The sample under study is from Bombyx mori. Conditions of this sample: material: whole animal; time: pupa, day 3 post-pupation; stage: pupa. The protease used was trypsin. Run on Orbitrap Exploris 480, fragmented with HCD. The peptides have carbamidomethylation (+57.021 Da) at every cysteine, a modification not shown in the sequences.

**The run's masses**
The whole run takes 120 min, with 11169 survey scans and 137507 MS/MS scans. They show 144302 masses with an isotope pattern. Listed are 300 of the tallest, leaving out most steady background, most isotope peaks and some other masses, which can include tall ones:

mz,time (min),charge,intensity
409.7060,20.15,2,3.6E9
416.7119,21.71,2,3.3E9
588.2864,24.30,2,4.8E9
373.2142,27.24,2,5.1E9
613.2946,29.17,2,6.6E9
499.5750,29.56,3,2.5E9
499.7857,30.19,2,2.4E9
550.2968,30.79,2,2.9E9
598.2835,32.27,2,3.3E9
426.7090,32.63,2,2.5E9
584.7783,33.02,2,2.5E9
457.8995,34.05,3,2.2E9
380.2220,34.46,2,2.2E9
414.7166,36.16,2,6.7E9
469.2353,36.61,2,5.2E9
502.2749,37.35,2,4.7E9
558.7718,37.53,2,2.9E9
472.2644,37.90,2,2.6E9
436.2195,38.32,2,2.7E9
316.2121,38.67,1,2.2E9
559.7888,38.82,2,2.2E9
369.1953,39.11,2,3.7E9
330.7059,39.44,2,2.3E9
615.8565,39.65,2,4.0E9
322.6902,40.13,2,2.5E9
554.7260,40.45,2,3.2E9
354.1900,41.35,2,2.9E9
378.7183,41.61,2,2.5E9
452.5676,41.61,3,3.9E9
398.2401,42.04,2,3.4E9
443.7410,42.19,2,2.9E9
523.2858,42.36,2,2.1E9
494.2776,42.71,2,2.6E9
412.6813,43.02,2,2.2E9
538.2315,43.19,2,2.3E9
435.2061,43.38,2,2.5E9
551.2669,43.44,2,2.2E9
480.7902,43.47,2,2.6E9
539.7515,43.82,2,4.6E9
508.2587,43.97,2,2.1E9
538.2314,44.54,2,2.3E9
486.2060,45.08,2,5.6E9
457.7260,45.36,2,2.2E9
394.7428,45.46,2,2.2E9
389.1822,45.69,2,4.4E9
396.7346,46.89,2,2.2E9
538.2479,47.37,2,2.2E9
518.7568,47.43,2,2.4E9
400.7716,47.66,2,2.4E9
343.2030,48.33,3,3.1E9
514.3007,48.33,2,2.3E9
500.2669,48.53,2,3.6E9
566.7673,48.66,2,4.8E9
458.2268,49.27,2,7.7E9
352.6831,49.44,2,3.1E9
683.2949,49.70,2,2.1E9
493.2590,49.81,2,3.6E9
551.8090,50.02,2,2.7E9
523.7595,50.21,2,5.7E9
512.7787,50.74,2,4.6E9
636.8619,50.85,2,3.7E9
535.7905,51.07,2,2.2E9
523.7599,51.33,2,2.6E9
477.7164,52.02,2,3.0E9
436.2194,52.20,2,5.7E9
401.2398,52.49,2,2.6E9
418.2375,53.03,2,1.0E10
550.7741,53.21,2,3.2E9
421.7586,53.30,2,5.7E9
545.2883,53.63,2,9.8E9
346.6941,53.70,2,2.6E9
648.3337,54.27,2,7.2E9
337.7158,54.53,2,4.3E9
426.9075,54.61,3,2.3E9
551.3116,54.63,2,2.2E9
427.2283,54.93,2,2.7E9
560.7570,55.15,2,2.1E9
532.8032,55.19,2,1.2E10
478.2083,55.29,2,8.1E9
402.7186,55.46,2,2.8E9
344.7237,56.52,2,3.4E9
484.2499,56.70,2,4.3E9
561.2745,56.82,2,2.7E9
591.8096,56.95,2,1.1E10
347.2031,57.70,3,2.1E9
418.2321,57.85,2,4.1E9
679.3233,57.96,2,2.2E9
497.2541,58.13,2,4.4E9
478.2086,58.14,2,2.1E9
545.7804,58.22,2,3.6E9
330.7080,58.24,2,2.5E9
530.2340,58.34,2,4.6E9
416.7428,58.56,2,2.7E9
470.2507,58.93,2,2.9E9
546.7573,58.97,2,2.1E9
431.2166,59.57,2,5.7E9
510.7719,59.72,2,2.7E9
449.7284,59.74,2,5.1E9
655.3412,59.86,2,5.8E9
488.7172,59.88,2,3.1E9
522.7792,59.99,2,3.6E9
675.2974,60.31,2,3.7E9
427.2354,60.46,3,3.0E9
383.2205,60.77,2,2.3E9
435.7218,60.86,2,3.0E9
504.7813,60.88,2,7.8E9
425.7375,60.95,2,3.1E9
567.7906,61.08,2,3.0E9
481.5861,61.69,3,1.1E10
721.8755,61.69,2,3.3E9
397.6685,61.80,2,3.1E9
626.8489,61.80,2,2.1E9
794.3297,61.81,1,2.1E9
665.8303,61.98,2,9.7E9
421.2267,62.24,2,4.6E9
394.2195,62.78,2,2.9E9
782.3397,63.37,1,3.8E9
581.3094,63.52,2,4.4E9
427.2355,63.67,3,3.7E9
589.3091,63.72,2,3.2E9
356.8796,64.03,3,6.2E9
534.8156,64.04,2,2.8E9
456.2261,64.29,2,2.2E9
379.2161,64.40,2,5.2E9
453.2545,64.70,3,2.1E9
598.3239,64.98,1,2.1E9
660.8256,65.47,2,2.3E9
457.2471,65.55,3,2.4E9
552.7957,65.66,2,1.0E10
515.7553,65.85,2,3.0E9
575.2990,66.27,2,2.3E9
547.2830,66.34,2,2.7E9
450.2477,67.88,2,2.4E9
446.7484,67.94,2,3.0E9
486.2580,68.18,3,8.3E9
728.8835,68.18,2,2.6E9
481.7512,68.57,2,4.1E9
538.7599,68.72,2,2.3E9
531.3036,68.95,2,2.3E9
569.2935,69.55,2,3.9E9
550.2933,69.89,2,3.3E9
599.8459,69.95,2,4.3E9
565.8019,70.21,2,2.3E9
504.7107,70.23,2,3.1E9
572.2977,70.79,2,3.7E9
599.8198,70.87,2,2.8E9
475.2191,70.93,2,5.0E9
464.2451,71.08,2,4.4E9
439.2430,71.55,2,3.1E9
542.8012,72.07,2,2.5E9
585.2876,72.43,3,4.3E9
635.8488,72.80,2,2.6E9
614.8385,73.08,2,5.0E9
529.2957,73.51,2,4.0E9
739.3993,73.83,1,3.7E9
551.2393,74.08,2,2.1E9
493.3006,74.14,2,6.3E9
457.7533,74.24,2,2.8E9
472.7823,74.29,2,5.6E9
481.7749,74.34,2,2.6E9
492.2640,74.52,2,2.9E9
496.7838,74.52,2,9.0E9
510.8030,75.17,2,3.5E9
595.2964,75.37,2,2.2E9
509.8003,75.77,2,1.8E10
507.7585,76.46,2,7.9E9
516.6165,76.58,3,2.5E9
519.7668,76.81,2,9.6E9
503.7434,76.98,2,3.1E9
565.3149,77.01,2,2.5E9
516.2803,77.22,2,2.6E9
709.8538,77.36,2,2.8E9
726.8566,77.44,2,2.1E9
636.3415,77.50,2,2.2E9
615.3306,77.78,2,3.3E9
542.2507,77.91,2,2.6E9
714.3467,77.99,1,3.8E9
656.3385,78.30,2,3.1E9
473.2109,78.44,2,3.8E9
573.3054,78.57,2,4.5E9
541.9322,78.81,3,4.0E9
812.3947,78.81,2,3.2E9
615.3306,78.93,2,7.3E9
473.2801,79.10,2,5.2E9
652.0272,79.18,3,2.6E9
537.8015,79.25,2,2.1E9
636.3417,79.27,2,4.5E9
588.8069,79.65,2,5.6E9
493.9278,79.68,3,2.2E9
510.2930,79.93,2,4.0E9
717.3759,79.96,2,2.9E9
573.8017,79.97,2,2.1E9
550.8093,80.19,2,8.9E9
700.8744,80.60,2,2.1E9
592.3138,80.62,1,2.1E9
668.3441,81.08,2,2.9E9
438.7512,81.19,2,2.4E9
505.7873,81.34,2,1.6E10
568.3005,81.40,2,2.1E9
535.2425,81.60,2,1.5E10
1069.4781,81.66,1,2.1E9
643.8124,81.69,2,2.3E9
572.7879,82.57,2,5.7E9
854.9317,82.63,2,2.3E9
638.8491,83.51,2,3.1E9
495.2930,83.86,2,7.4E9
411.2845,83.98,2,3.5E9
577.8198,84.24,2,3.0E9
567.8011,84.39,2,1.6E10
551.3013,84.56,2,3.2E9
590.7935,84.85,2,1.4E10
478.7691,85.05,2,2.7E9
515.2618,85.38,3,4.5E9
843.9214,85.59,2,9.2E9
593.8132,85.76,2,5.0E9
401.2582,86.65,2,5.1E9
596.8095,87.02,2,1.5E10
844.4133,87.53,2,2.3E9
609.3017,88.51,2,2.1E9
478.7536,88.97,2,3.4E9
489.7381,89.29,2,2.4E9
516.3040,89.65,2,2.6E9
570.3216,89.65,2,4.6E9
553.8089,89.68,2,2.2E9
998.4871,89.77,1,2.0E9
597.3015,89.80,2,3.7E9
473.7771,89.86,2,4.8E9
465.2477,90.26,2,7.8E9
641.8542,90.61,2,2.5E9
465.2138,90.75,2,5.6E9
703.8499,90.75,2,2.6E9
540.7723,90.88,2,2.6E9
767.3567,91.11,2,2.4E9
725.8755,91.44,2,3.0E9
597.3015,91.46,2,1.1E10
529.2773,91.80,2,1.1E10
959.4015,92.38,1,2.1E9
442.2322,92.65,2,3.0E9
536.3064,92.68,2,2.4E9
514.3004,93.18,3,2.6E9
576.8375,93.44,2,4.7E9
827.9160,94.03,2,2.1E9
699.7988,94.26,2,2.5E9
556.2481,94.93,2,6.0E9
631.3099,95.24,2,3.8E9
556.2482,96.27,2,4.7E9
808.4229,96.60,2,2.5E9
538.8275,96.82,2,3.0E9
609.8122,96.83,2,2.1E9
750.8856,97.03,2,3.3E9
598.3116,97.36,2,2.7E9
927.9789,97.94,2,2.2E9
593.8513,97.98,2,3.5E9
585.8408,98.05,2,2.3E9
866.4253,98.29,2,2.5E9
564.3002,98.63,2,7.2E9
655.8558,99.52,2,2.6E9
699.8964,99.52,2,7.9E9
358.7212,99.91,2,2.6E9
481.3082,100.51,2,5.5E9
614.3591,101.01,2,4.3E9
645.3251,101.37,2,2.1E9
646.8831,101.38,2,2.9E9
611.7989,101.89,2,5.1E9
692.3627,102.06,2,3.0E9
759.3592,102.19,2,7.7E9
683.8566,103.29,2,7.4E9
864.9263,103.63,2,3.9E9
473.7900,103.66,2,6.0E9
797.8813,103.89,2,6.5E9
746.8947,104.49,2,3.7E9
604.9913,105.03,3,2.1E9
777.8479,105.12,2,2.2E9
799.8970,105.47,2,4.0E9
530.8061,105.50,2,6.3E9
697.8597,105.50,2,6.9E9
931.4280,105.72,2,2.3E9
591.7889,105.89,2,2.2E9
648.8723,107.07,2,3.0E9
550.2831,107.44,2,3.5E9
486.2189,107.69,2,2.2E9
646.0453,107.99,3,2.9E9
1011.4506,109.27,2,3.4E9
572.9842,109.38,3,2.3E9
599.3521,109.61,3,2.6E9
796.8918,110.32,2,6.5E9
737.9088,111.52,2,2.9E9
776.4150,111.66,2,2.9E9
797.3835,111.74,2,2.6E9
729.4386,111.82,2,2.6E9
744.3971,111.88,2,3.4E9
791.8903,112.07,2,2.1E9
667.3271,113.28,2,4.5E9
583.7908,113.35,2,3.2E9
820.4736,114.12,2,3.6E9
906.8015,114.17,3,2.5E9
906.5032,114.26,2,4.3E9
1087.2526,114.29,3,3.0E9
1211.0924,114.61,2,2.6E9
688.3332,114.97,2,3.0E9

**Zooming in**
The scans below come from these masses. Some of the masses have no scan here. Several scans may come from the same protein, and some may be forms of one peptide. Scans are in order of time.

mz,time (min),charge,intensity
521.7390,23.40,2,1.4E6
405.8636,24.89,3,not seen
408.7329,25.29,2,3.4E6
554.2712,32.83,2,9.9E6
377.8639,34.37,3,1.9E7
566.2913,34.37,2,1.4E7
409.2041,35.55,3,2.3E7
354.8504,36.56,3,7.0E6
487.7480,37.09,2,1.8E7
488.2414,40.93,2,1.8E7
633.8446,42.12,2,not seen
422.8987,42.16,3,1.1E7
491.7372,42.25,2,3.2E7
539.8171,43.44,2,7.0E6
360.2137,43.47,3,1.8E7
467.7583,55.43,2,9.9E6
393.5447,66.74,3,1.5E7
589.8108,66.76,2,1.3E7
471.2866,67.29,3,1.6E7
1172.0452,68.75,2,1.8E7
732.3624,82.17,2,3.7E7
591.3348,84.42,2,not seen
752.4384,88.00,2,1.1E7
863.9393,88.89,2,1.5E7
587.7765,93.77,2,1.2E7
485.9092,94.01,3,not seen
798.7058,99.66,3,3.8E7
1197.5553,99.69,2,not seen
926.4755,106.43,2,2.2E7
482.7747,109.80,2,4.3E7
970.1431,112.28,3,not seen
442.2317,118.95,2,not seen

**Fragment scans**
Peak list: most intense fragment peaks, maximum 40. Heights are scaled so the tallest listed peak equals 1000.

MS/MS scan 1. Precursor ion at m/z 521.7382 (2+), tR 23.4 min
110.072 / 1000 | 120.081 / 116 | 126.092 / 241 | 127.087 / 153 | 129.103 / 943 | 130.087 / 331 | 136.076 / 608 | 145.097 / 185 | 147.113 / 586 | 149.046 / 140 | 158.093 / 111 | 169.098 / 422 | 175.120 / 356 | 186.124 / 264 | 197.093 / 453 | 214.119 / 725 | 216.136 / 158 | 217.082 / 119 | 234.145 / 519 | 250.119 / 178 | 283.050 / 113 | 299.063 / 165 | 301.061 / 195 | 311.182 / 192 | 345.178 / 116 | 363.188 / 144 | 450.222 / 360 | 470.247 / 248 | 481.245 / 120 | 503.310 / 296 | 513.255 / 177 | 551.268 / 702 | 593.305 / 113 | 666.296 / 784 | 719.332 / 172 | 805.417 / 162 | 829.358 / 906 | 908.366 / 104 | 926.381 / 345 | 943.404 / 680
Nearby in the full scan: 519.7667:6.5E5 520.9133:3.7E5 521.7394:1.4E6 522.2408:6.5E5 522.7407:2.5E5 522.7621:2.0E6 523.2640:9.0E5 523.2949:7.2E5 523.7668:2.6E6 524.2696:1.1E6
What it could be:
1. VNYDTSESK, probability 99%
Source protein: U1 small nuclear ribonucleoprotein 70 kDa (A0A8R2AGJ1)
Labelled peaks: y1-H2O (129.103) | y7 (829.358) | y6 (666.296) | b2 (214.119) | y5 (551.268) | y8 (943.404) | imm Y (136.076) | y1 (147.113) | y2 (234.145) | b2-NH3 (197.093) | y4 (450.222) | y8-NH3 (926.381) | y1-NH3 (130.087) | a2 (186.124) | y2-H2O (216.136) | y3 (363.188) | int(DT) (217.082) | y3-H2O (345.178)

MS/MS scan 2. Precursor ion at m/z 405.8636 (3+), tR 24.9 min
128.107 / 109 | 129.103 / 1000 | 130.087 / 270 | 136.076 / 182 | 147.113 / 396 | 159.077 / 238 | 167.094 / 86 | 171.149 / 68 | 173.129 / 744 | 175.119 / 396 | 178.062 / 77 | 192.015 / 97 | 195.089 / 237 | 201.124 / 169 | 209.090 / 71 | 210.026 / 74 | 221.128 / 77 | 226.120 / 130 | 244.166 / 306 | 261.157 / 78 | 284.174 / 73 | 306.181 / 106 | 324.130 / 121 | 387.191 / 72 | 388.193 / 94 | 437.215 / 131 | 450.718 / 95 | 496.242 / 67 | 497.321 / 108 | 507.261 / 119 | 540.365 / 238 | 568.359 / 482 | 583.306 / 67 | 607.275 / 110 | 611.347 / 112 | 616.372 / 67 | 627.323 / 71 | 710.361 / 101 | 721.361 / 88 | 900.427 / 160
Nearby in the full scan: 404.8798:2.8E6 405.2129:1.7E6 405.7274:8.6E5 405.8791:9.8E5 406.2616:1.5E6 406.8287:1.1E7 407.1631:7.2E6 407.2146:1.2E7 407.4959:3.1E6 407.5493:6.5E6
What it could be:
1. VEEHAQSPYR, probability 60%
Source protein: Cuticle protein (A0A8R2M5U3), if the peptide is right
Labelled peaks: y1 (175.119) | imm Y (136.076) | a2 (201.124) | y6 (721.361)

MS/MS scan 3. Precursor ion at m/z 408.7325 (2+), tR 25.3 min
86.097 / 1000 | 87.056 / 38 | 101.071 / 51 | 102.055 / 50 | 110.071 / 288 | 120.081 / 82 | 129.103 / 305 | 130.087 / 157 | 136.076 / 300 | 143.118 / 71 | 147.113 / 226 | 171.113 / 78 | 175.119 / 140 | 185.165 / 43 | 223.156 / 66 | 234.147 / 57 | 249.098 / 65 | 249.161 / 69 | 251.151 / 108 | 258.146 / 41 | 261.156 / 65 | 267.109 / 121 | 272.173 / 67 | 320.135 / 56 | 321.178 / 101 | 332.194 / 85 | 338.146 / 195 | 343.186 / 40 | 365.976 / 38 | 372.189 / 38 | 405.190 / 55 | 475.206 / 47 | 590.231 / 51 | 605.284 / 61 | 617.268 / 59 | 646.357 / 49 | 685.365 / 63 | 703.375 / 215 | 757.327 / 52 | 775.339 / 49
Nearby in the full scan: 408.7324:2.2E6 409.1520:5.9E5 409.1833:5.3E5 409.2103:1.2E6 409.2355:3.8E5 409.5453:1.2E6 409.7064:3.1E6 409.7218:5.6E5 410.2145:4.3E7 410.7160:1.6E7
What it could be:
1. IGTNVANK, probability 99%
Source protein: Juvenile hormone binding protein (an0147, Q402D6)
Labelled peaks: imm L/I (86.097) | y1-H2O (129.103) | y1 (147.113) | y7 (703.375) | y1-NH3 (130.087) | y3 (332.194) | b2 (171.113) | a2 (143.118) | y2 (261.156) | y7-H2O (685.365) | y6 (646.357) | y7-H2O²⁺ (343.186) | imm N (87.056) | int(GTNV) (372.189)

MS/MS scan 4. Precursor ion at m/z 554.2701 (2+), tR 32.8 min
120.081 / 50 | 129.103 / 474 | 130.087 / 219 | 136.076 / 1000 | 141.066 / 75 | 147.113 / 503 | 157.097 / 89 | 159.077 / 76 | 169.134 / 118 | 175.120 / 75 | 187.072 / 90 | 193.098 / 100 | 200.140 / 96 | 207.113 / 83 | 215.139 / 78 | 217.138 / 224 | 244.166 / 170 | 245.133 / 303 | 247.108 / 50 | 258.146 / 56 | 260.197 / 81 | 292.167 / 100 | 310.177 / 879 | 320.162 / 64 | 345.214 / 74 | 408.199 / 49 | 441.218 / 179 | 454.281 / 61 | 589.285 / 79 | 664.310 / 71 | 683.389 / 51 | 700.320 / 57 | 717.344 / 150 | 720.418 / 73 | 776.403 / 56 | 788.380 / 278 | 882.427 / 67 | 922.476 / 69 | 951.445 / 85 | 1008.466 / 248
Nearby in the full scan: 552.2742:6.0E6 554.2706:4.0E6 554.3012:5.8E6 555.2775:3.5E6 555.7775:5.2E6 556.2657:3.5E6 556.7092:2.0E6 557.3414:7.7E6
What it could be:
1. VGYAQEDTPK, probability 99%
Source protein: Actin-like protein 6A (101741323, A0A8R1WRV6)
Labelled peaks: imm Y (136.076) | y1 (147.113) | a2 (129.103) | y7 (788.380) | y9 (1008.466) | y1-NH3 (130.087) | y2 (244.166) | y6 (717.344) | a3 (292.167) | b2 (157.097) | y8 (951.445) | y5 (589.285) | y3 (345.214) | b3 (320.162) | y6-NH3 (700.320)

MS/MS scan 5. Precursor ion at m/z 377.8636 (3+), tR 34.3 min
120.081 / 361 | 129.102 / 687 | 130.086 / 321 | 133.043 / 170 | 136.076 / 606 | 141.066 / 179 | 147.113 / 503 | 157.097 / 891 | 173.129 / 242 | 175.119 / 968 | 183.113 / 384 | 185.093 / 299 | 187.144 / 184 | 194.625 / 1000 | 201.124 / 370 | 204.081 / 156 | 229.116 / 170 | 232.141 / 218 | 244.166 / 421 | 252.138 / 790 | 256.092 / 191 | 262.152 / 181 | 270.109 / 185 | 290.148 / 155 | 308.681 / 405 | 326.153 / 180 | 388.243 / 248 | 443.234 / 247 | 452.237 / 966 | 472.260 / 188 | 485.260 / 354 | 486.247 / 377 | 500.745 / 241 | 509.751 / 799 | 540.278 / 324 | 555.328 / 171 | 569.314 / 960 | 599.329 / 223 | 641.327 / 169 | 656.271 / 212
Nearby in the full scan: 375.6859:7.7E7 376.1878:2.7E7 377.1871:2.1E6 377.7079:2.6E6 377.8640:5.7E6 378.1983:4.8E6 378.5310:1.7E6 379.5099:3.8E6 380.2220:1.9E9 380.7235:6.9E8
What it could be:
1. LDGTELN(deam)GRR, probability 99%
Source protein: Splicing factor arginine/serine-rich 6 (SFRS6, Q0ZAL8)
Labelled peaks: y3²⁺ (194.625) | y1 (175.119) | y8²⁺ (452.237) | y9²⁺ (509.751) | y4²⁺ (252.138) | y5²⁺ (308.681) | y4-NH3 (486.247) | a2 (201.124) | y4-H2O (485.260) | y3 (388.243) | y8-H2O²⁺ (443.234) | y9-H2O²⁺ (500.745) | y5-NH3 (599.329) | b2 (229.116)

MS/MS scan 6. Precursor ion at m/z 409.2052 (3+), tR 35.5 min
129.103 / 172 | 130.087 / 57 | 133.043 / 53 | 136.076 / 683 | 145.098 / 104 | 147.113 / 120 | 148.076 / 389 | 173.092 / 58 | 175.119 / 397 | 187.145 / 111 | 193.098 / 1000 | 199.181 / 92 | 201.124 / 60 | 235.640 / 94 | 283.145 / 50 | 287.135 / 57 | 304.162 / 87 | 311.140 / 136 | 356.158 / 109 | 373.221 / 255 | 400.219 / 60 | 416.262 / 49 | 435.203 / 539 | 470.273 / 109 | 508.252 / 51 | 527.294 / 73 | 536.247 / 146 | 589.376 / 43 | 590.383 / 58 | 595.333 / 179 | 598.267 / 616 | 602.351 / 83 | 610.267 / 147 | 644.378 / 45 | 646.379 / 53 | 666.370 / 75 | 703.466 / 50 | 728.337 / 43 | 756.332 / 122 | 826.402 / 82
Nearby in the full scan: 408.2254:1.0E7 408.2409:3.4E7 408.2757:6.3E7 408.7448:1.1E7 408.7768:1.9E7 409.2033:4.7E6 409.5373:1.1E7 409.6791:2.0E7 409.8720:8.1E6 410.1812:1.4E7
What it could be:
1. SRYEYGPPTR, probability 99%
Source protein: Splicing factor arginine/serine-rich 6 (SFRS6, Q0ZAL8)
Labelled peaks: imm Y (136.076) | y1 (175.119) | y3 (373.221) | b4 (536.247) | b6 (756.332) | y4 (470.273) | y4²⁺ (235.640) | y5 (527.294) | a4 (508.252) | a6 (728.337)

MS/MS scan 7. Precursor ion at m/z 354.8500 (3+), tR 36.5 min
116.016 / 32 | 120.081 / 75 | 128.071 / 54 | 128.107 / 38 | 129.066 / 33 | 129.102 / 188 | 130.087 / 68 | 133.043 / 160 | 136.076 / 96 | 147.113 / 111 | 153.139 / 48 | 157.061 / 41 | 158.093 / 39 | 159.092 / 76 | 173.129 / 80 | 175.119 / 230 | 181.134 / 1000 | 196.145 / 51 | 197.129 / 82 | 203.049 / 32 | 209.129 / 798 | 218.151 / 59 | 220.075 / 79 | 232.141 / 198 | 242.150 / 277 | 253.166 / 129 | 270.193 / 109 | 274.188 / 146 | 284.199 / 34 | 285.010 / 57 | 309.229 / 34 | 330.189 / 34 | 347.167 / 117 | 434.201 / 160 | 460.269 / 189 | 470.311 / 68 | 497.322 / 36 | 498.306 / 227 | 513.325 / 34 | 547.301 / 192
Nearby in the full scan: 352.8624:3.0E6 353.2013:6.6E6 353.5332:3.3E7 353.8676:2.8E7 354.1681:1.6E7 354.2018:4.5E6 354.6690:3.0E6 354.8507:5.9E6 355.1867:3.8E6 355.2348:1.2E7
What it could be:
1. IRVEMSN(deam)GR, probability 99%
Source protein: Rbp1-like RNA-binding protein PB (rbp1, B9VSZ6)
Labelled peaks: y1 (175.119) | b4 (498.306) | y2 (232.141) | y4 (434.201) | b2-NH3 (253.166) | y3 (347.167) | b2 (270.193) | a4 (470.311) | y1-NH3 (158.093)

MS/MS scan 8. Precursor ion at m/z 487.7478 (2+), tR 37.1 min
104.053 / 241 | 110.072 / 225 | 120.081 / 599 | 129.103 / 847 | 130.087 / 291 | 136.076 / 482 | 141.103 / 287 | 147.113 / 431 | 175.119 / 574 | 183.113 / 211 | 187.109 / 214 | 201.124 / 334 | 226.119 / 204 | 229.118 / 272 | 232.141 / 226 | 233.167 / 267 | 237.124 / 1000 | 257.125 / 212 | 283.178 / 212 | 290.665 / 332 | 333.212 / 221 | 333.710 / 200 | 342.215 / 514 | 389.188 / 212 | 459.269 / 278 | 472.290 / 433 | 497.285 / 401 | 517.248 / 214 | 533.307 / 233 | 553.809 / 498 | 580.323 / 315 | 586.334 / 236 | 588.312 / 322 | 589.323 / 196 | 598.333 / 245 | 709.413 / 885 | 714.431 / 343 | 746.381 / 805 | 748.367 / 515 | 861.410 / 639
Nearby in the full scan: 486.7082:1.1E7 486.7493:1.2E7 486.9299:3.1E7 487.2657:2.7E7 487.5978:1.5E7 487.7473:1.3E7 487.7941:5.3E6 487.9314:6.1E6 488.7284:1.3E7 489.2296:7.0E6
What it could be:
1. LDGTELNGR, probability 99%
Source protein: Splicing factor arginine/serine-rich 6 (SFRS6, Q0ZAL8)
Labelled peaks: y7 (746.381) | y8 (861.410) | y1 (175.119) | a2 (201.124) | y5 (588.312) | y4 (459.269) | b2 (229.118) | y2 (232.141)

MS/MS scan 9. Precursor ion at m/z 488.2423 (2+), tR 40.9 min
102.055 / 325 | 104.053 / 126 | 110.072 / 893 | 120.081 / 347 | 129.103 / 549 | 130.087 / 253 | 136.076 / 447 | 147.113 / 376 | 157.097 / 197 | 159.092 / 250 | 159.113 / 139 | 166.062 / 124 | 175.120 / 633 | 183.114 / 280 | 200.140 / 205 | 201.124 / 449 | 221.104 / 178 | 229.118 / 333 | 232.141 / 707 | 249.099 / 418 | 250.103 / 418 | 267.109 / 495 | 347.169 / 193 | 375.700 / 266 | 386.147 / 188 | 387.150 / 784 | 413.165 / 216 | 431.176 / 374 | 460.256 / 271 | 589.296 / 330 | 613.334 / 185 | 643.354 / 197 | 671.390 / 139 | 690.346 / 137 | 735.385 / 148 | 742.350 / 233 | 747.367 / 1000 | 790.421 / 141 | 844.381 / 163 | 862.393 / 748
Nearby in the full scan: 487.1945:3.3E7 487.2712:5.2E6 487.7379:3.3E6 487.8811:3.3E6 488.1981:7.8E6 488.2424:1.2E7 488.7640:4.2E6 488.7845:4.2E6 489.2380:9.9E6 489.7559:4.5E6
Against scan 8, this peptide measures about 0.99 Da heavier. The peaks in common include scan 8's b2, y1 and y2. Moved by the same mass: scan 8's y4 to 460.256, y5 to 589.296, y7 to 747.367, y8 to 862.393.
What it could be:
1. LDGTELN(deam)GR, probability 99%
Source protein: Splicing factor arginine/serine-rich 6 (SFRS6, Q0ZAL8)
Labelled peaks: y7 (747.367) | y8 (862.393) | y2 (232.141) | y1 (175.120) | a2 (201.124) | b2 (229.118) | y5 (589.296) | imm E (102.055) | y4 (460.256) | y3 (347.169) | y8-H2O (844.381) | y6 (690.346)

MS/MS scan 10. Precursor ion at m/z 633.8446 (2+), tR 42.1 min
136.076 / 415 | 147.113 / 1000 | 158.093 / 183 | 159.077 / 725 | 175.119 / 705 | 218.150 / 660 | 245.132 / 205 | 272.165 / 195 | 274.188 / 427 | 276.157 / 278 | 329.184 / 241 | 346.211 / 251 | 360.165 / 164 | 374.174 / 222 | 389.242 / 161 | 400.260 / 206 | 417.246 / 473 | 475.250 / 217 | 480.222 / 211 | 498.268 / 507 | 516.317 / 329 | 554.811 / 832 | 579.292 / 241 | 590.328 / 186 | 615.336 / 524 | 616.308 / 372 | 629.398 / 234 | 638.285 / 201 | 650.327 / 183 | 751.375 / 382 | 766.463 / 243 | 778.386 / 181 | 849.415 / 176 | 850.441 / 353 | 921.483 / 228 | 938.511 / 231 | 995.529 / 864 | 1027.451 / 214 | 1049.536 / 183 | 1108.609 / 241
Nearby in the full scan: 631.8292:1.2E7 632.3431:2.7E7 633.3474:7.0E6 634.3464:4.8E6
What it could be:
1. SALGGDHLVAQAK, probability 99%
Source protein: Actin-like protein 6A (101741323, A0A8R1WRV6)
Labelled peaks: y1 (147.113) | y10 (995.529) | y11²⁺ (554.811) | b2 (159.077) | y2 (218.150) | y10²⁺ (498.268) | y4 (417.246) | b8 (751.375) | b9 (850.441) | y5 (516.317) | y3 (346.211) | y7 (766.463) | b4 (329.184) | y11 (1108.609) | y6 (629.398) | y9 (938.511) | b10 (921.483) | b7 (638.285) | b3 (272.165) | y12²⁺ (590.328) | b11 (1049.536)

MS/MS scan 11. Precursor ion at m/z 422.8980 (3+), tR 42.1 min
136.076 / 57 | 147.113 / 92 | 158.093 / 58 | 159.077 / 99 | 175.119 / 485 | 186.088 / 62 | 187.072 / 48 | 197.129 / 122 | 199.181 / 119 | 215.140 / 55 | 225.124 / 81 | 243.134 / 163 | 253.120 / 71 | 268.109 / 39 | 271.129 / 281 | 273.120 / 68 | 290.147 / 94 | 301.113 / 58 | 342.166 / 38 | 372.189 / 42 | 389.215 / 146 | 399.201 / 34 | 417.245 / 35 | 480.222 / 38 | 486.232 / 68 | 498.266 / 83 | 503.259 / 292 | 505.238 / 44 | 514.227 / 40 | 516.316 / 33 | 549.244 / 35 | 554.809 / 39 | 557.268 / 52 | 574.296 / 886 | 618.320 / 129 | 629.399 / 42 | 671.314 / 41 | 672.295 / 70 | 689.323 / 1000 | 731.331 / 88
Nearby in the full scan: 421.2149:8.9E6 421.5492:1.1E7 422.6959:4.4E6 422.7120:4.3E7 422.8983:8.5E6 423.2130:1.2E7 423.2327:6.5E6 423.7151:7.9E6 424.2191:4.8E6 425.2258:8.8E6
The same neutral mass as scan 10, in a different charge state and at about the same time. Shared peaks include that scan's b2, y1, y4, y5, y6, y10²⁺ and y11²⁺.
What it could be:
1. SALGGDHLVAQAK, probability 90%
Source protein: Actin-like protein 6A (101741323, A0A8R1WRV6)
Labelled peaks: b2 (159.077) | y1 (147.113) | y10²⁺ (498.266) | y6 (629.399) | y11²⁺ (554.809) | y4 (417.245) | y5 (516.316)

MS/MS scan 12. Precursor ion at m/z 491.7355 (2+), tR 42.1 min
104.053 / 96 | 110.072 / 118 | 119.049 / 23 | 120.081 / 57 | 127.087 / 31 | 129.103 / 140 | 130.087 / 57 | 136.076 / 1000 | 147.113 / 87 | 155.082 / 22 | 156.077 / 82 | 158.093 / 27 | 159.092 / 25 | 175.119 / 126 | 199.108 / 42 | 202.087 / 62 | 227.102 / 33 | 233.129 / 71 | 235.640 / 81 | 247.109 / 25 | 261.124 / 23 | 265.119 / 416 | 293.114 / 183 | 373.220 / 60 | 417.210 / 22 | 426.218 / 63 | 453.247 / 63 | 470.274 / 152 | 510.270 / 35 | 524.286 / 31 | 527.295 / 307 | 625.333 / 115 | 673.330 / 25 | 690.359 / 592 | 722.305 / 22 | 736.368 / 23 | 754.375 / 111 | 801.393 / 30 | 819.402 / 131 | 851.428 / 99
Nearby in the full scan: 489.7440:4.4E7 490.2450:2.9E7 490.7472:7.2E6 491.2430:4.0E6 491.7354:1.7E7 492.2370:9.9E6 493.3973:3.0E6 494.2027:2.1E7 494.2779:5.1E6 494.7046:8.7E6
Relative to scan 6, this peptide measures about 243.14 Da lighter. Recurring here: scan 6's y1, y3, y4, y4²⁺ and y5. Moved by the same mass: that scan's b4 to 293.114 (b2 here).
What it could be:
1. YEYGPPTR, probability 98%
Source protein: Splicing factor arginine/serine-rich 6 (SFRS6, Q0ZAL8)
Labelled peaks: imm Y (136.076) | y6 (690.359) | a2 (265.119) | y5 (527.295) | b2 (293.114) | y4 (470.274) | y7 (819.402) | y1 (175.119) | y4²⁺ (235.640) | y4-NH3 (453.247) | y3 (373.220) | int(PT) (199.108) | y5-NH3 (510.270) | int(GP-CO) (127.087) | y7-H2O (801.393) | y1-NH3 (158.093) | y6-NH3 (673.330) | int(GP) (155.082)

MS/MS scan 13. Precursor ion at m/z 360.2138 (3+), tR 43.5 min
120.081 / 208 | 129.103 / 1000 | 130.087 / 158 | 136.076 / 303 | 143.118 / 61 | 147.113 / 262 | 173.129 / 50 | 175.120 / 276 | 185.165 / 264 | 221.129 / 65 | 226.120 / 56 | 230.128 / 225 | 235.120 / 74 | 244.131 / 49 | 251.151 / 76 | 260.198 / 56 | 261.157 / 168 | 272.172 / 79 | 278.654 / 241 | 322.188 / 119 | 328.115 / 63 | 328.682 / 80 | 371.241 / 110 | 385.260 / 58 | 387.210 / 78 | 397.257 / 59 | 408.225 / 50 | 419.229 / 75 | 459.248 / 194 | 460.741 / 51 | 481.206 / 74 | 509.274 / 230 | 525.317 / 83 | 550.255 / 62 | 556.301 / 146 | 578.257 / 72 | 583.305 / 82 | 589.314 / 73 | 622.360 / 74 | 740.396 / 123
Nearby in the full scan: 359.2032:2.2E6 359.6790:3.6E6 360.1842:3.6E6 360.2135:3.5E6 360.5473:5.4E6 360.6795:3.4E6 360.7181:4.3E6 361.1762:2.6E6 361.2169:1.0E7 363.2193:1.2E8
What it could be:
1. LKPDDIHIK, probability 90%
Source protein: U1 small nuclear ribonucleoprotein 70 kDa (A0A8R2AGJ1)
Labelled peaks: y1-H2O (129.103) | y1 (147.113) | y1-NH3 (130.087) | y6 (740.396) | y7²⁺ (419.229) | y3 (397.257) | y2 (260.198)

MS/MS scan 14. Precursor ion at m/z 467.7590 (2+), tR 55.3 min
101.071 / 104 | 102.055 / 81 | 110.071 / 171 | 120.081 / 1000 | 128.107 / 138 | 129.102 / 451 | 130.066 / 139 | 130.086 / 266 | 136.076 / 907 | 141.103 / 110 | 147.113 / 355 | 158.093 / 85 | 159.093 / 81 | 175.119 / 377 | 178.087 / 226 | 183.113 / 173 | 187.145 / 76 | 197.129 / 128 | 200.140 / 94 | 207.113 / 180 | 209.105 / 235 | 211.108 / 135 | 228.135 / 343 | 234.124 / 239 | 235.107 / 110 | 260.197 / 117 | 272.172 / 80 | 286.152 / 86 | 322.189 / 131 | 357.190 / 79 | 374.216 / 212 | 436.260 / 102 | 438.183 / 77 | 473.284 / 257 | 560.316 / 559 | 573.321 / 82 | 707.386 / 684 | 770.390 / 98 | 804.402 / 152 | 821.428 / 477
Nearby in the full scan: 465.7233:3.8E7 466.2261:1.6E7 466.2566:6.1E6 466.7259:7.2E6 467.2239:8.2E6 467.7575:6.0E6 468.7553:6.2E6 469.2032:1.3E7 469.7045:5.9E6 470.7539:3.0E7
What it could be:
1. INFSVAQR, probability 99%
Source protein: Gamma-butyrobetaine dioxygenase (A0A8R2AH36)
Labelled peaks: imm F (120.081) | y6 (707.386) | y5 (560.316) | y7 (821.428) | y1 (175.119) | b2 (228.135) | y4 (473.284) | y3 (374.216) | int(FS-CO) (207.113) | y7-NH3 (804.402) | b2-NH3 (211.108) | int(FS) (235.107) | imm Q (101.071) | a2 (200.140) | y2-NH3 (286.152) | y1-NH3 (158.093) | b3-H2O (357.190)

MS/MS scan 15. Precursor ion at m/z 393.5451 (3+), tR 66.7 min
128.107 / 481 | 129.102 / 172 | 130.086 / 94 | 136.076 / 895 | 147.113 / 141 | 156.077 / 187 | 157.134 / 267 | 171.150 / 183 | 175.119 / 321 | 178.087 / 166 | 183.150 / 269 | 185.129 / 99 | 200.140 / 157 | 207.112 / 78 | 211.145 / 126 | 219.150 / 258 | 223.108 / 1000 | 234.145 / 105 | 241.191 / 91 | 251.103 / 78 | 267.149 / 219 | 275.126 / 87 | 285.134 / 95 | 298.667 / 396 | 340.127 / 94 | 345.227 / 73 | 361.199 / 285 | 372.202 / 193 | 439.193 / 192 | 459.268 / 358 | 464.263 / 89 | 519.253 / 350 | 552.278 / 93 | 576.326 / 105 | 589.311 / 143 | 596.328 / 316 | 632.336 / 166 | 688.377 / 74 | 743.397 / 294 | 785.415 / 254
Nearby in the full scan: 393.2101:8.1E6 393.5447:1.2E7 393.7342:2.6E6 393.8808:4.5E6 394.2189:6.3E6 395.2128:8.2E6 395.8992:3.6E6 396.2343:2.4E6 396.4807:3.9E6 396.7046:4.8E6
What it could be:
1. SYALFHNLGR selected as M+1, probability 99%
Source protein: Gamma-butyrobetaine dioxygenase (A0A8R2AH36)
Labelled peaks: a2 (223.108) | imm Y (136.076) | y5²⁺ (298.667) | y4 (459.268) | y1 (175.119) | y5 (596.328) | y6 (743.397) | int(AL-CO) (157.134) | y6²⁺ (372.202) | parent²⁺ (589.311) | int(AL) (185.129) | int(FH) (285.134) | y8²⁺ (464.263) | b2 (251.103) | y3 (345.227)

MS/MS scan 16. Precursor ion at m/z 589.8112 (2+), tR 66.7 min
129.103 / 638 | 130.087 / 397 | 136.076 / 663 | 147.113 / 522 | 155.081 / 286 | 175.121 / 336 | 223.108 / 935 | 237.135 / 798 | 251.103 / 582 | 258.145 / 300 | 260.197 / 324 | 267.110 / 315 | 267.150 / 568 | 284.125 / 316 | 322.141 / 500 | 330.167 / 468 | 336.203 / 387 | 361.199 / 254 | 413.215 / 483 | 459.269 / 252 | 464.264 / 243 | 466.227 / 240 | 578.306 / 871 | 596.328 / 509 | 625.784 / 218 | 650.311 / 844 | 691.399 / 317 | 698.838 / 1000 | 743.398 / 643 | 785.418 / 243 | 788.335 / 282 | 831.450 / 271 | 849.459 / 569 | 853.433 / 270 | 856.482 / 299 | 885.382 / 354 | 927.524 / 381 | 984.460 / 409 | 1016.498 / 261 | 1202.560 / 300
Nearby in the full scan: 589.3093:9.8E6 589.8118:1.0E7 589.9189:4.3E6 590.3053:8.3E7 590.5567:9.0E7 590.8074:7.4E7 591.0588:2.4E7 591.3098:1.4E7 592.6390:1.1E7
What it could be:
1. SYALFHNLGR selected as M+1, probability 99%
Source protein: Gamma-butyrobetaine dioxygenase (A0A8R2AH36)
Labelled peaks: a2 (223.108) | imm Y (136.076) | y6 (743.398) | b2 (251.103) | y5 (596.328) | b3 (322.141) | y8 (927.524) | y1 (175.121) | y7 (856.482) | y4 (459.269) | y8²⁺ (464.264)

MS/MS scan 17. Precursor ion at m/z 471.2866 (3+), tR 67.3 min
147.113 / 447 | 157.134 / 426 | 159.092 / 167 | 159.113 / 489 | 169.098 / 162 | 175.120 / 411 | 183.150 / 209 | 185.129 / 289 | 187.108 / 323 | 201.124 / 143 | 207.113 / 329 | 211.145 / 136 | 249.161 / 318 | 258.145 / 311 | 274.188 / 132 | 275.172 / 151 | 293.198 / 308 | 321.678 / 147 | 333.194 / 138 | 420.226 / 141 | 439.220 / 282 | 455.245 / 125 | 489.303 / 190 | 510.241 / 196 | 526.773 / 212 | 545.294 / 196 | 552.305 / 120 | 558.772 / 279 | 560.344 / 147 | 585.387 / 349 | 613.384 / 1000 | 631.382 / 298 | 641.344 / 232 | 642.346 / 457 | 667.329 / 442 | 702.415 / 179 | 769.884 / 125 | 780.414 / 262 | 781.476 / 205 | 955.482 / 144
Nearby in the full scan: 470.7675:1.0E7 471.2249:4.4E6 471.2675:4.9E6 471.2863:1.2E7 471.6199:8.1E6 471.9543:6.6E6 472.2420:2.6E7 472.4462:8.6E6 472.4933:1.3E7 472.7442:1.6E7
What it could be:
1. VLRPFPAAATLQK, probability 99%
Source protein: Cytochrome c oxidase assembly protein COX15 homolog (A0A8R2HQF7)
Labelled peaks: b5 (613.384) | y1 (147.113) | a5 (585.387) | y2-NH3 (258.145) | y6 (631.382) | b7 (781.476) | y4 (489.303) | y7 (702.415) | y2 (275.172) | y5 (560.344)

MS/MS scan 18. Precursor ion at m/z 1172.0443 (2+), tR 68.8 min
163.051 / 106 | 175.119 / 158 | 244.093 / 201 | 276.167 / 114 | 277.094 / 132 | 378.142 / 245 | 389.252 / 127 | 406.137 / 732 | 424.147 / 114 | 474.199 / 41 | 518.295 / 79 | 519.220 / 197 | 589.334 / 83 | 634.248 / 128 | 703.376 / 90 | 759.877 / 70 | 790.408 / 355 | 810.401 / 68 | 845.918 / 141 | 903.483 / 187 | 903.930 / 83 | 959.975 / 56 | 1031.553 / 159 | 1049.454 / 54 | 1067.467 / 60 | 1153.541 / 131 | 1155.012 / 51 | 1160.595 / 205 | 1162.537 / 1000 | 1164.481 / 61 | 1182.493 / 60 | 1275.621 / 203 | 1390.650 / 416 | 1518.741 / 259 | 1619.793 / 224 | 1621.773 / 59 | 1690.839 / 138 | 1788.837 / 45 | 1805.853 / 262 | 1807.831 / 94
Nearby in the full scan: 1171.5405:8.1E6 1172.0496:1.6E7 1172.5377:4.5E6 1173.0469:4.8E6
What it could be: unassigned

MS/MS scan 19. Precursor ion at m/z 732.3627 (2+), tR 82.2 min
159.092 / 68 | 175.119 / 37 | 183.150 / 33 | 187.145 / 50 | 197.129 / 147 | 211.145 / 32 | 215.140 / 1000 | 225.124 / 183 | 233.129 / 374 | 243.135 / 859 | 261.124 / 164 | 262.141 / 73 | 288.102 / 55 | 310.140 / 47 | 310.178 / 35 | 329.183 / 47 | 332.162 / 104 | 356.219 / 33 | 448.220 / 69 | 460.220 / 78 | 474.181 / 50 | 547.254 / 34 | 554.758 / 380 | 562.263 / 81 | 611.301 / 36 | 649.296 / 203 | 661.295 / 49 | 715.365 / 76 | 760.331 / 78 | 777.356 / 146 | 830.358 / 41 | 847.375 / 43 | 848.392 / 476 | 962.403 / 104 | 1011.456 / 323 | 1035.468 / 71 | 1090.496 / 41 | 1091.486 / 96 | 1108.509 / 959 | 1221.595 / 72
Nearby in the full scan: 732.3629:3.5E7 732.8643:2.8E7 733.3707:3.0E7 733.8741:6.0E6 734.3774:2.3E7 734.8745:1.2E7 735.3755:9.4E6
What it could be:
1. ELLPYAQSNWDK, probability 99%
Source protein: Juvenile hormone binding protein (an0147, Q402D6)
Labelled peaks: a2 (215.140) | y9 (1108.509) | b2 (243.135) | y7 (848.392) | y9²⁺ (554.758) | int(PY-CO) (233.129) | y8 (1011.456) | y5 (649.296) | b2-H2O (225.124) | int(PY) (261.124) | y6 (777.356) | int(PYA) (332.162) | y9-NH3 (1091.486) | y4 (562.263) | y6-NH3 (760.331) | int(PYAQ) (460.220) | y2 (262.141) | y10 (1221.595) | y3 (448.220) | imm W (159.092) | int(PYAQSN) (661.295) | y9-H2O (1090.496) | y10²⁺ (611.301) | int(PYAQS) (547.254) | int(LP-CO) (183.150) | b3 (356.219) | int(LP) (211.145)

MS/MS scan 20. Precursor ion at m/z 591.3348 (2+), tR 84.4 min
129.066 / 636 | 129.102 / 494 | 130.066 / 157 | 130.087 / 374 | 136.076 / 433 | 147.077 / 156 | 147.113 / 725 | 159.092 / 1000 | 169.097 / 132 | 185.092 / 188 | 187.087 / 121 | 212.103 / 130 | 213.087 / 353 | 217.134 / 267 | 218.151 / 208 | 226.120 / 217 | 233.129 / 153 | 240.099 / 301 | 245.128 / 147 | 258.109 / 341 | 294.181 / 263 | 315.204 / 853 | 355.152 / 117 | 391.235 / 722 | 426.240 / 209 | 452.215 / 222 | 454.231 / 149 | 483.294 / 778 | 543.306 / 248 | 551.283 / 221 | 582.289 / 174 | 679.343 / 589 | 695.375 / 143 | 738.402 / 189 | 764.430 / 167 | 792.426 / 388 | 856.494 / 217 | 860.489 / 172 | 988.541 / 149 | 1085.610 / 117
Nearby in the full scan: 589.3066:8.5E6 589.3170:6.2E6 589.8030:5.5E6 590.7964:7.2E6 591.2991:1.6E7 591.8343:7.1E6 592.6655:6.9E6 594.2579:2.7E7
What it could be:
1. DPIPYLPPAAK, probability 99%
Source protein: U1 small nuclear ribonucleoprotein 70 kDa (A0A8R2AGJ1)
Labelled peaks: y5 (483.294) | y1 (147.113) | y1-H2O (129.102) | imm Y (136.076) | y1-NH3 (130.087) | b2 (213.087) | y8 (856.494) | y2 (218.151) | a2 (185.092)

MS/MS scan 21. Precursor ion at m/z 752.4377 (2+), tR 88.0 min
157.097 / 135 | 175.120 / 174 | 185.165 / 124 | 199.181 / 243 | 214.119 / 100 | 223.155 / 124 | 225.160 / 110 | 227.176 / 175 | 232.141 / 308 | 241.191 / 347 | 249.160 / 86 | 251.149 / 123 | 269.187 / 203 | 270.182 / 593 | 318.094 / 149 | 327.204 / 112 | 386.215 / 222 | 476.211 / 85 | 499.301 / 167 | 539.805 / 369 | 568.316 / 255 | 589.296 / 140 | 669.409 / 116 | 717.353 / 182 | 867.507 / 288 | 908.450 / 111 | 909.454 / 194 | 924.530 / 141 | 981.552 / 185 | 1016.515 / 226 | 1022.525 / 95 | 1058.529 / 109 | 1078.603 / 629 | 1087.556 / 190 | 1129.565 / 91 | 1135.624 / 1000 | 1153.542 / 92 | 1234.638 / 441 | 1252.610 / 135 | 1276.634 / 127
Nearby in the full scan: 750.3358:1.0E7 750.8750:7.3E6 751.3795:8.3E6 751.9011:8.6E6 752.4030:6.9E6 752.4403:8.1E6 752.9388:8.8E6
What it could be:
1. GVLVGPGGPTGIIGPGR, probability 99%
Source protein: Cuticle protein (A0A8R2M5U3)
Labelled peaks: y13 (1135.624) | y12 (1078.603) | b3 (270.182) | y12²⁺ (539.805) | y2 (232.141) | y9 (867.507) | y13²⁺ (568.316) | int(II-CO) (199.181) | y4 (386.215) | y11 (981.552) | int(II) (227.176) | y1 (175.120) | y5 (499.301) | y10 (924.530) | b2 (157.097) | y7 (669.409)

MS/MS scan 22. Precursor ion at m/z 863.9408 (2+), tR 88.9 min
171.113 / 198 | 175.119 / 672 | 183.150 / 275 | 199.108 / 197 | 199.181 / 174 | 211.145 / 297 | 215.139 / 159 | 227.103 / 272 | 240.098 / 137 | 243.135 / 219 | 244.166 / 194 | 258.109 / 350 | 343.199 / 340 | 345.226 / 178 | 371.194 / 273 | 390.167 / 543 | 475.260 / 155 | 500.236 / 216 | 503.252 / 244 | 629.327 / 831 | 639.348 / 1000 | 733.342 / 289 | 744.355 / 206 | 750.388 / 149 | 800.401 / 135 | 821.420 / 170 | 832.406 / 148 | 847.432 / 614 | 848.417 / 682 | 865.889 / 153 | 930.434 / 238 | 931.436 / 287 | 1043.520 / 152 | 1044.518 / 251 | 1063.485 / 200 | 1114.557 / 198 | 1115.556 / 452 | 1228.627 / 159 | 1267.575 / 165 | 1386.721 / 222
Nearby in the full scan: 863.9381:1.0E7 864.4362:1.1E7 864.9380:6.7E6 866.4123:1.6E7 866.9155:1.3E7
What it could be:
1. LEQEIALWDPSSNPK, probability 99%
Source protein: U1 small nuclear ribonucleoprotein 70 kDa (A0A8R2AGJ1)
Labelled peaks: y6 (629.327) | a3 (343.199) | b3 (371.194) | y8 (930.434) | b2 (243.135) | b4 (500.236) | y7 (744.355) | y10 (1114.557) | y2 (244.166) | a2 (215.139) | y9 (1043.520)

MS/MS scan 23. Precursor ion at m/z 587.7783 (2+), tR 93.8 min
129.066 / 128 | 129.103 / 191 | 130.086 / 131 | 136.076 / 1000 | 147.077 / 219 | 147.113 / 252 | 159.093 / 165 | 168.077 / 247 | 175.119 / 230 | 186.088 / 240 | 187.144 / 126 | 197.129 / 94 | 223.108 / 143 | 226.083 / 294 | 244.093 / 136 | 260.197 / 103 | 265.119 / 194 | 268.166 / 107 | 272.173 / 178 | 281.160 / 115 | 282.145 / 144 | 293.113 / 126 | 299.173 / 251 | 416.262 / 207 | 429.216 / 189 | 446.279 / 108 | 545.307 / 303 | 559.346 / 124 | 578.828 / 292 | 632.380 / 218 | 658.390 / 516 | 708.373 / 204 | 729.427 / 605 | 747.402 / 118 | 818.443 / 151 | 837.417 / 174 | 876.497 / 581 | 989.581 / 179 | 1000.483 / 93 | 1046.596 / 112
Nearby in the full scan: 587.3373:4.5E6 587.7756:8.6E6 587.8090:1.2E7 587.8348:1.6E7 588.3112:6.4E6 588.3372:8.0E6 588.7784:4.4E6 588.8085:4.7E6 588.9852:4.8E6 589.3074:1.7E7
What it could be:
1. SSYEFDWLK, probability 99%
Source protein: Gamma-butyrobetaine dioxygenase (A0A8R2AH36)
Labelled peaks: imm Y (136.076) | y1 (147.113) | a2 (147.077) | y5 (708.373) | y1-H2O (129.103) | y6 (837.417) | imm W (159.093) | y1-NH3 (130.086) | y4²⁺ (281.160) | y3 (446.279) | y2 (260.197) | y7 (1000.483)
Likely co-fragmented peptide: QGLFALEVAAR, charge 2, m/z 587.84; its peaks: y1 (175.119) | b2 (186.088) | b3 (299.173) | y4 (416.262) | y5 (545.307) | y6 (658.390) | y7 (729.427) | y8 (876.497) | y9 (989.581) | y10 (1046.596)

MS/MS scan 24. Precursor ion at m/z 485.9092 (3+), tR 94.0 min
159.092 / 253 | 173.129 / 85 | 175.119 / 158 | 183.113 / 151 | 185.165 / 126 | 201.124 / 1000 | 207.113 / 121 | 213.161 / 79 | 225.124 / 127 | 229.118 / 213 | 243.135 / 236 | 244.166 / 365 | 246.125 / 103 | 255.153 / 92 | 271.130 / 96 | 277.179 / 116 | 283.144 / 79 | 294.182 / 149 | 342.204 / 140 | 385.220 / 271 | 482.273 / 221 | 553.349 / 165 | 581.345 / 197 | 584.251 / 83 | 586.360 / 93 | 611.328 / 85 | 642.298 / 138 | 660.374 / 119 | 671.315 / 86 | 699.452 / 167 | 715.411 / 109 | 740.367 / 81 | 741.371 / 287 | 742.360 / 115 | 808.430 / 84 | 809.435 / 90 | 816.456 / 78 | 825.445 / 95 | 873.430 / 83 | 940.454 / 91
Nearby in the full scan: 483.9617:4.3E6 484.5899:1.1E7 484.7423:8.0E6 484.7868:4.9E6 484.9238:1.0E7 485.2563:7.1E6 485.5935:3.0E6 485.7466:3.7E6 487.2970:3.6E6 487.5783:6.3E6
What it could be:
1. ISWQDLKDYMR selected as M+1, probability 99%
Source protein: Splicing factor arginine/serine-rich 6 (SFRS6, Q0ZAL8)
Labelled peaks: b2 (201.124) | imm W (159.092) | y1 (175.119) | b2-H2O (183.113) | y7 (940.454) | y10²⁺ (671.315) | a2 (173.129) | y4 (584.251)

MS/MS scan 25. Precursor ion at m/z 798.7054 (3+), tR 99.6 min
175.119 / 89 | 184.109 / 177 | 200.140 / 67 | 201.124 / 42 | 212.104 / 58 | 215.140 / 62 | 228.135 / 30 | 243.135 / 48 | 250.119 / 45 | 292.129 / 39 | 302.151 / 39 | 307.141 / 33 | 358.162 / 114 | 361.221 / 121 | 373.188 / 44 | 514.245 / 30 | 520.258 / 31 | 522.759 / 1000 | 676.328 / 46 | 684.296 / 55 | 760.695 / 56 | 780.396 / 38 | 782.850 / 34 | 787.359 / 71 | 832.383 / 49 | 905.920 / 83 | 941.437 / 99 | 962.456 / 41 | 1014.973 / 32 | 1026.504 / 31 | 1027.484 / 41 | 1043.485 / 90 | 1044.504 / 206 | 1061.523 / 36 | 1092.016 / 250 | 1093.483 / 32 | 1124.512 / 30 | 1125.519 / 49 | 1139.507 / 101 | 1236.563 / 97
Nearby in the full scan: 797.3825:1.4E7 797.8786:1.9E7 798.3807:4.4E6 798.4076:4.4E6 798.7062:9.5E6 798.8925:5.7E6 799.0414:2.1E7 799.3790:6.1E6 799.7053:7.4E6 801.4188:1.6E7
What it could be:
1. NPPGFAFVEFEDPRDAEDSVR, probability 99%
Source protein: Rbp1-like RNA-binding protein PB (rbp1, B9VSZ6)
Labelled peaks: y9²⁺ (522.759) | y19²⁺ (1092.016) | y9 (1044.504) | a2 (184.109) | y3 (361.221) | y16²⁺ (941.437) | y18²⁺ (1043.485) | y1 (175.119) | y15²⁺ (905.920) | b2 (212.104) | y20³⁺ (760.695) | int(PRDAED) (684.296) | y14²⁺ (832.383) | y6 (676.328) | int(PGFA) (373.188) | y9-NH3 (1027.484) | b3-NH3 (292.129) | int(PGF) (302.151) | y13²⁺ (782.850) | y17²⁺ (1014.973) | int(PGFAF) (520.258) | y9-H2O (1026.504) | y9-NH3²⁺ (514.245)

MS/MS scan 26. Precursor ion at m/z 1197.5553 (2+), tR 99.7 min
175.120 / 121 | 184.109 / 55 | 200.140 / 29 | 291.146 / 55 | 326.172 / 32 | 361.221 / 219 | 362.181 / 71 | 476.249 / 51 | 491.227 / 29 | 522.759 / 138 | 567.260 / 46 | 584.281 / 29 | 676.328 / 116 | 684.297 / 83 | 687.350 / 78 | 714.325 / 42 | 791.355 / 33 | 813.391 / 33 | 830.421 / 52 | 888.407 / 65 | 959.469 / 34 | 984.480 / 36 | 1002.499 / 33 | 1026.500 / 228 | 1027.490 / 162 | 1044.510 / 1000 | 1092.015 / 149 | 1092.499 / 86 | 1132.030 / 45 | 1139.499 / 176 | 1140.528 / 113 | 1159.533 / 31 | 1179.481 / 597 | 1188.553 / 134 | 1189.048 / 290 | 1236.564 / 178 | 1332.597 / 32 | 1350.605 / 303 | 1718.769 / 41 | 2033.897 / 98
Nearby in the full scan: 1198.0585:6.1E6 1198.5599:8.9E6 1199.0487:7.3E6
The same neutral mass as scan 25, at another charge and at about the same time. Recurring here: scan 25's y1, y3, y6, y9 and y19²⁺.
What it could be:
1. NPPGFAFVEFEDPRDAEDSVR, probability 99%
Source protein: Rbp1-like RNA-binding protein PB (rbp1, B9VSZ6)
Labelled peaks: y9 (1044.510) | b12 (1350.605) | parent-NH3²⁺ (1189.048) | y9-H2O (1026.500) | y3 (361.221) | y9-NH3 (1027.490) | y19²⁺ (1092.015) | parent-H2O²⁺ (1188.553) | y1 (175.120) | y6 (676.328) | y20²⁺ (1140.528) | b18 (2033.897) | int(PRDAED) (684.297) | b3-H2O (291.146) | a2 (184.109) | b8 (830.421) | y4 (476.249) | b6-NH3 (567.260) | y20-NH3²⁺ (1132.030) | b7-NH3 (714.325) | b15 (1718.769) | b9 (959.469) | y7 (791.355) | b8-NH3 (813.391) | b12-H2O (1332.597) | y10 (1159.533) | b6 (584.281)

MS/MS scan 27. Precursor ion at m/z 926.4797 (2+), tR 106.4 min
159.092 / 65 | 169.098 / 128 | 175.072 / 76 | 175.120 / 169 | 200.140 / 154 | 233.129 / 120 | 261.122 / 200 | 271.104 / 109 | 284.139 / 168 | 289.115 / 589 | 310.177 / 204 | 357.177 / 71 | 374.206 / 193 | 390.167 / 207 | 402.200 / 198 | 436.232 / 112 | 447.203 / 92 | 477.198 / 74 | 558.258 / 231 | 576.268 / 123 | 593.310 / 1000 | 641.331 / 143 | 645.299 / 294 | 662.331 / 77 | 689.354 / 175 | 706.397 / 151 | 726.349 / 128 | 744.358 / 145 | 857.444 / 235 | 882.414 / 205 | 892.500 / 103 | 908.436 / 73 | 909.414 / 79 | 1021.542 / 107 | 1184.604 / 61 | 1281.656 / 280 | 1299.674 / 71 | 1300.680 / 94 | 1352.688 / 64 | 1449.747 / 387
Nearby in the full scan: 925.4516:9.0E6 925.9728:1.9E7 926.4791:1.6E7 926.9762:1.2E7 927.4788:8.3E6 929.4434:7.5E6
What it could be:
1. SSNLPAPYESVIPWYK selected as M+1, probability 90%
Source protein: Gamma-butyrobetaine dioxygenase (A0A8R2AH36)
Labelled peaks: y4 (593.310) | b3 (289.115) | y12 (1449.747) | y10 (1281.656) | int(PAPYE) (558.258) | int(PYE) (390.167) | y2 (310.177) | a3 (261.122) | b4 (402.200) | a4 (374.206) | int(PYESVI) (689.354) | int(PW) (284.139) | y5 (706.397) | y10²⁺ (641.331) | int(PA) (169.098) | int(PYESV) (576.268) | b3-H2O (271.104) | y8 (1021.542) | y7 (892.500) | int(PWY) (447.203) | b2 (175.072) | int(PYES) (477.198) | imm W (159.092) | y11 (1352.688) | y9 (1184.604)

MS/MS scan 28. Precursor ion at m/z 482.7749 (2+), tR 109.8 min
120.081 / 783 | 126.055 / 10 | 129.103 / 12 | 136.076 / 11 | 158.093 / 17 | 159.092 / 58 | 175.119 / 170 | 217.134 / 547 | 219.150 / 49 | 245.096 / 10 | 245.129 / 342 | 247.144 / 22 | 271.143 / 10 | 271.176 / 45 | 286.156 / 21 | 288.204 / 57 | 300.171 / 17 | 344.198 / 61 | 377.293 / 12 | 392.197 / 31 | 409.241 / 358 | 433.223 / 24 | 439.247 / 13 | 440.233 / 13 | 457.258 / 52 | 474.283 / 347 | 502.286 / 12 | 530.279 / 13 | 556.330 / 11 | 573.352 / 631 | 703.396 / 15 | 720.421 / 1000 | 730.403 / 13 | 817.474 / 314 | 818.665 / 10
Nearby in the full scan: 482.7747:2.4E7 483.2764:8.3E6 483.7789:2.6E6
What it could be:
1. FPFVWLR, probability 99%
Source protein: Gamma-butyrobetaine dioxygenase (A0A8R2AH36)
Labelled peaks: y5 (720.421) | imm F (120.081) | y4 (573.352) | a2 (217.134) | y6²⁺ (409.241) | y3 (474.283) | b2 (245.129) | y6 (817.474) | y1 (175.119) | int(PFV) (344.198) | imm W (159.092) | y2 (288.204) | y3-NH3 (457.258) | int(FV-CO) (219.150) | y2-NH3 (271.176) | b3 (392.197) | int(FVW) (433.223) | int(FV) (247.144) | int(VW) (286.156) | y1-NH3 (158.093) | int(WL) (300.171) | y5-NH3 (703.396) | int(PFVW) (530.279) | y4-NH3 (556.330)

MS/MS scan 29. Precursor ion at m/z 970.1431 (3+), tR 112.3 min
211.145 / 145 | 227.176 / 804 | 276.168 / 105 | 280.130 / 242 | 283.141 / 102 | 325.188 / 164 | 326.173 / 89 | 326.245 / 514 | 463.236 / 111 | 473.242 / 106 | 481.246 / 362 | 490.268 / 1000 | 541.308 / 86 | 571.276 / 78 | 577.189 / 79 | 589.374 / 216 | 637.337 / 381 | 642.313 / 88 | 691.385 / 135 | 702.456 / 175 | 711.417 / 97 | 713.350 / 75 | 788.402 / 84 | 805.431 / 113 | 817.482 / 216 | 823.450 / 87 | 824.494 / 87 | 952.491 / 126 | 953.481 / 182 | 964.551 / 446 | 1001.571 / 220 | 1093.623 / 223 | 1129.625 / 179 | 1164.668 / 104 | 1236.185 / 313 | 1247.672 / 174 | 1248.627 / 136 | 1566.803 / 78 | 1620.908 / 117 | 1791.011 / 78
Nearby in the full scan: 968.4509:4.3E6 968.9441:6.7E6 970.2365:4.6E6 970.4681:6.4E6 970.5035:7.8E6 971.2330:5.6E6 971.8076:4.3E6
What it could be: not identified

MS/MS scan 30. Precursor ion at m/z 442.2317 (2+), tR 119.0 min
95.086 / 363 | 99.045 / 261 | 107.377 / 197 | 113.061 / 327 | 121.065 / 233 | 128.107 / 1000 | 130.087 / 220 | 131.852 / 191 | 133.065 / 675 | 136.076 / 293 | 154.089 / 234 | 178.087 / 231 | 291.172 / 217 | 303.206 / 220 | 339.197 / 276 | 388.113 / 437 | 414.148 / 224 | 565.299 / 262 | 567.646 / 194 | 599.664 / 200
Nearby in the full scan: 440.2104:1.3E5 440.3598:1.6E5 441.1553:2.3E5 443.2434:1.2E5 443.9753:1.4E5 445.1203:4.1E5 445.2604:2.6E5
What it could be: not identified

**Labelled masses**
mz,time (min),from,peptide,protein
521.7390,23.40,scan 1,VNYDTSESK,U1 small nuclear ribonucleoprotein 70 kDa (A0A8R2AGJ1)
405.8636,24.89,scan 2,VEEHAQSPYR (uncertain),"Cuticle protein (A0A8R2M5U3), if the peptide is right"
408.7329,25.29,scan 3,IGTNVANK,Juvenile hormone binding protein (Q402D6)
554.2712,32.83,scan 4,VGYAQEDTPK,Actin-like protein 6A (A0A8R1WRV6)
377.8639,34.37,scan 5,LDGTELN(deam)GRR,SFRS6
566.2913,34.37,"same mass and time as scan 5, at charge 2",LDGTELN(deam)GRR,SFRS6
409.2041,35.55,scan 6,SRYEYGPPTR,SFRS6
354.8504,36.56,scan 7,IRVEMSN(deam)GR,rbp1
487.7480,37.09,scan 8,LDGTELNGR,SFRS6
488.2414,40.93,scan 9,LDGTELN(deam)GR,SFRS6
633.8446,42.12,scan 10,SALGGDHLVAQAK,Actin-like protein 6A (A0A8R1WRV6)
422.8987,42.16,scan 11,SALGGDHLVAQAK,Actin-like protein 6A (A0A8R1WRV6)
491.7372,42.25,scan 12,YEYGPPTR,SFRS6
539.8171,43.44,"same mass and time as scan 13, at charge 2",LKPDDIHIK,U1 small nuclear ribonucleoprotein 70 kDa (A0A8R2AGJ1)
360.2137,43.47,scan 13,LKPDDIHIK,U1 small nuclear ribonucleoprotein 70 kDa (A0A8R2AGJ1)
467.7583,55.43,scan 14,INFSVAQR,Gamma-butyrobetaine dioxygenase (A0A8R2AH36)
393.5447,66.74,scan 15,SYALFHNLGR selected as M+1,Gamma-butyrobetaine dioxygenase (A0A8R2AH36)
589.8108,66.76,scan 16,SYALFHNLGR selected as M+1,Gamma-butyrobetaine dioxygenase (A0A8R2AH36)
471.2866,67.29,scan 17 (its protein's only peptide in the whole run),VLRPFPAAATLQK,Cytochrome c oxidase assembly protein COX15 homolog (A0A8R2HQF7) (rests on one peptide)
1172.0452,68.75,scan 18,not assigned,-
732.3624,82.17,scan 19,ELLPYAQSNWDK,Juvenile hormone binding protein (Q402D6)
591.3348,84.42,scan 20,DPIPYLPPAAK,U1 small nuclear ribonucleoprotein 70 kDa (A0A8R2AGJ1)
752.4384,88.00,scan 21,GVLVGPGGPTGIIGPGR,Cuticle protein (A0A8R2M5U3)
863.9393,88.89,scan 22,LEQEIALWDPSSNPK,U1 small nuclear ribonucleoprotein 70 kDa (A0A8R2AGJ1)
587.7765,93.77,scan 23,SSYEFDWLK,Gamma-butyrobetaine dioxygenase (A0A8R2AH36)
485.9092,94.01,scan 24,ISWQDLKDYMR selected as M+1,SFRS6
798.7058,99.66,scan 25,NPPGFAFVEFEDPRDAEDSVR,rbp1
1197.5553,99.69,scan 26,NPPGFAFVEFEDPRDAEDSVR,rbp1
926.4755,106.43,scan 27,SSNLPAPYESVIPWYK selected as M+1,Gamma-butyrobetaine dioxygenase (A0A8R2AH36)
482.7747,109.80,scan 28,FPFVWLR,Gamma-butyrobetaine dioxygenase (A0A8R2AH36)
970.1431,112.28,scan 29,not assigned,-
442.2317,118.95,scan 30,not assigned,-

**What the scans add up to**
- Scans 1, 13, 20 and 22: 4 peptides of U1 small nuclear ribonucleoprotein 70 kDa (A0A8R2AGJ1). These scans cover residues 17-27, 81-95, 109-117 and 310-318 of its 352 residues.
- Scans 3 and 19: 2 peptides of Juvenile hormone binding protein (an0147, Q402D6). These scans cover residues 215-234 of its 249 residues.
- Scans 4, 10 and 11: 2 peptides of Actin-like protein 6A (101741323, A0A8R1WRV6). These scans cover residues 28-37 and 204-216 of its 428 residues.
- Scans 5, 6, 8, 9, 12 and 24: 5 peptides of Splicing factor arginine/serine-rich 6 (SFRS6, Q0ZAL8). These scans cover residues 97-106, 120-130 and 165-174 of its 306 residues.
- Scans 7, 25 and 26: 2 peptides of Rbp1-like RNA-binding protein PB (rbp1, B9VSZ6). These scans cover residues 45-65 and 77-85 of its 159 residues.
- Scans 14, 15, 16, 23, 27 and 28: 5 peptides of Gamma-butyrobetaine dioxygenase (A0A8R2AH36). These scans cover residues 49-55, 104-112 and 314-347 of its 419 residues.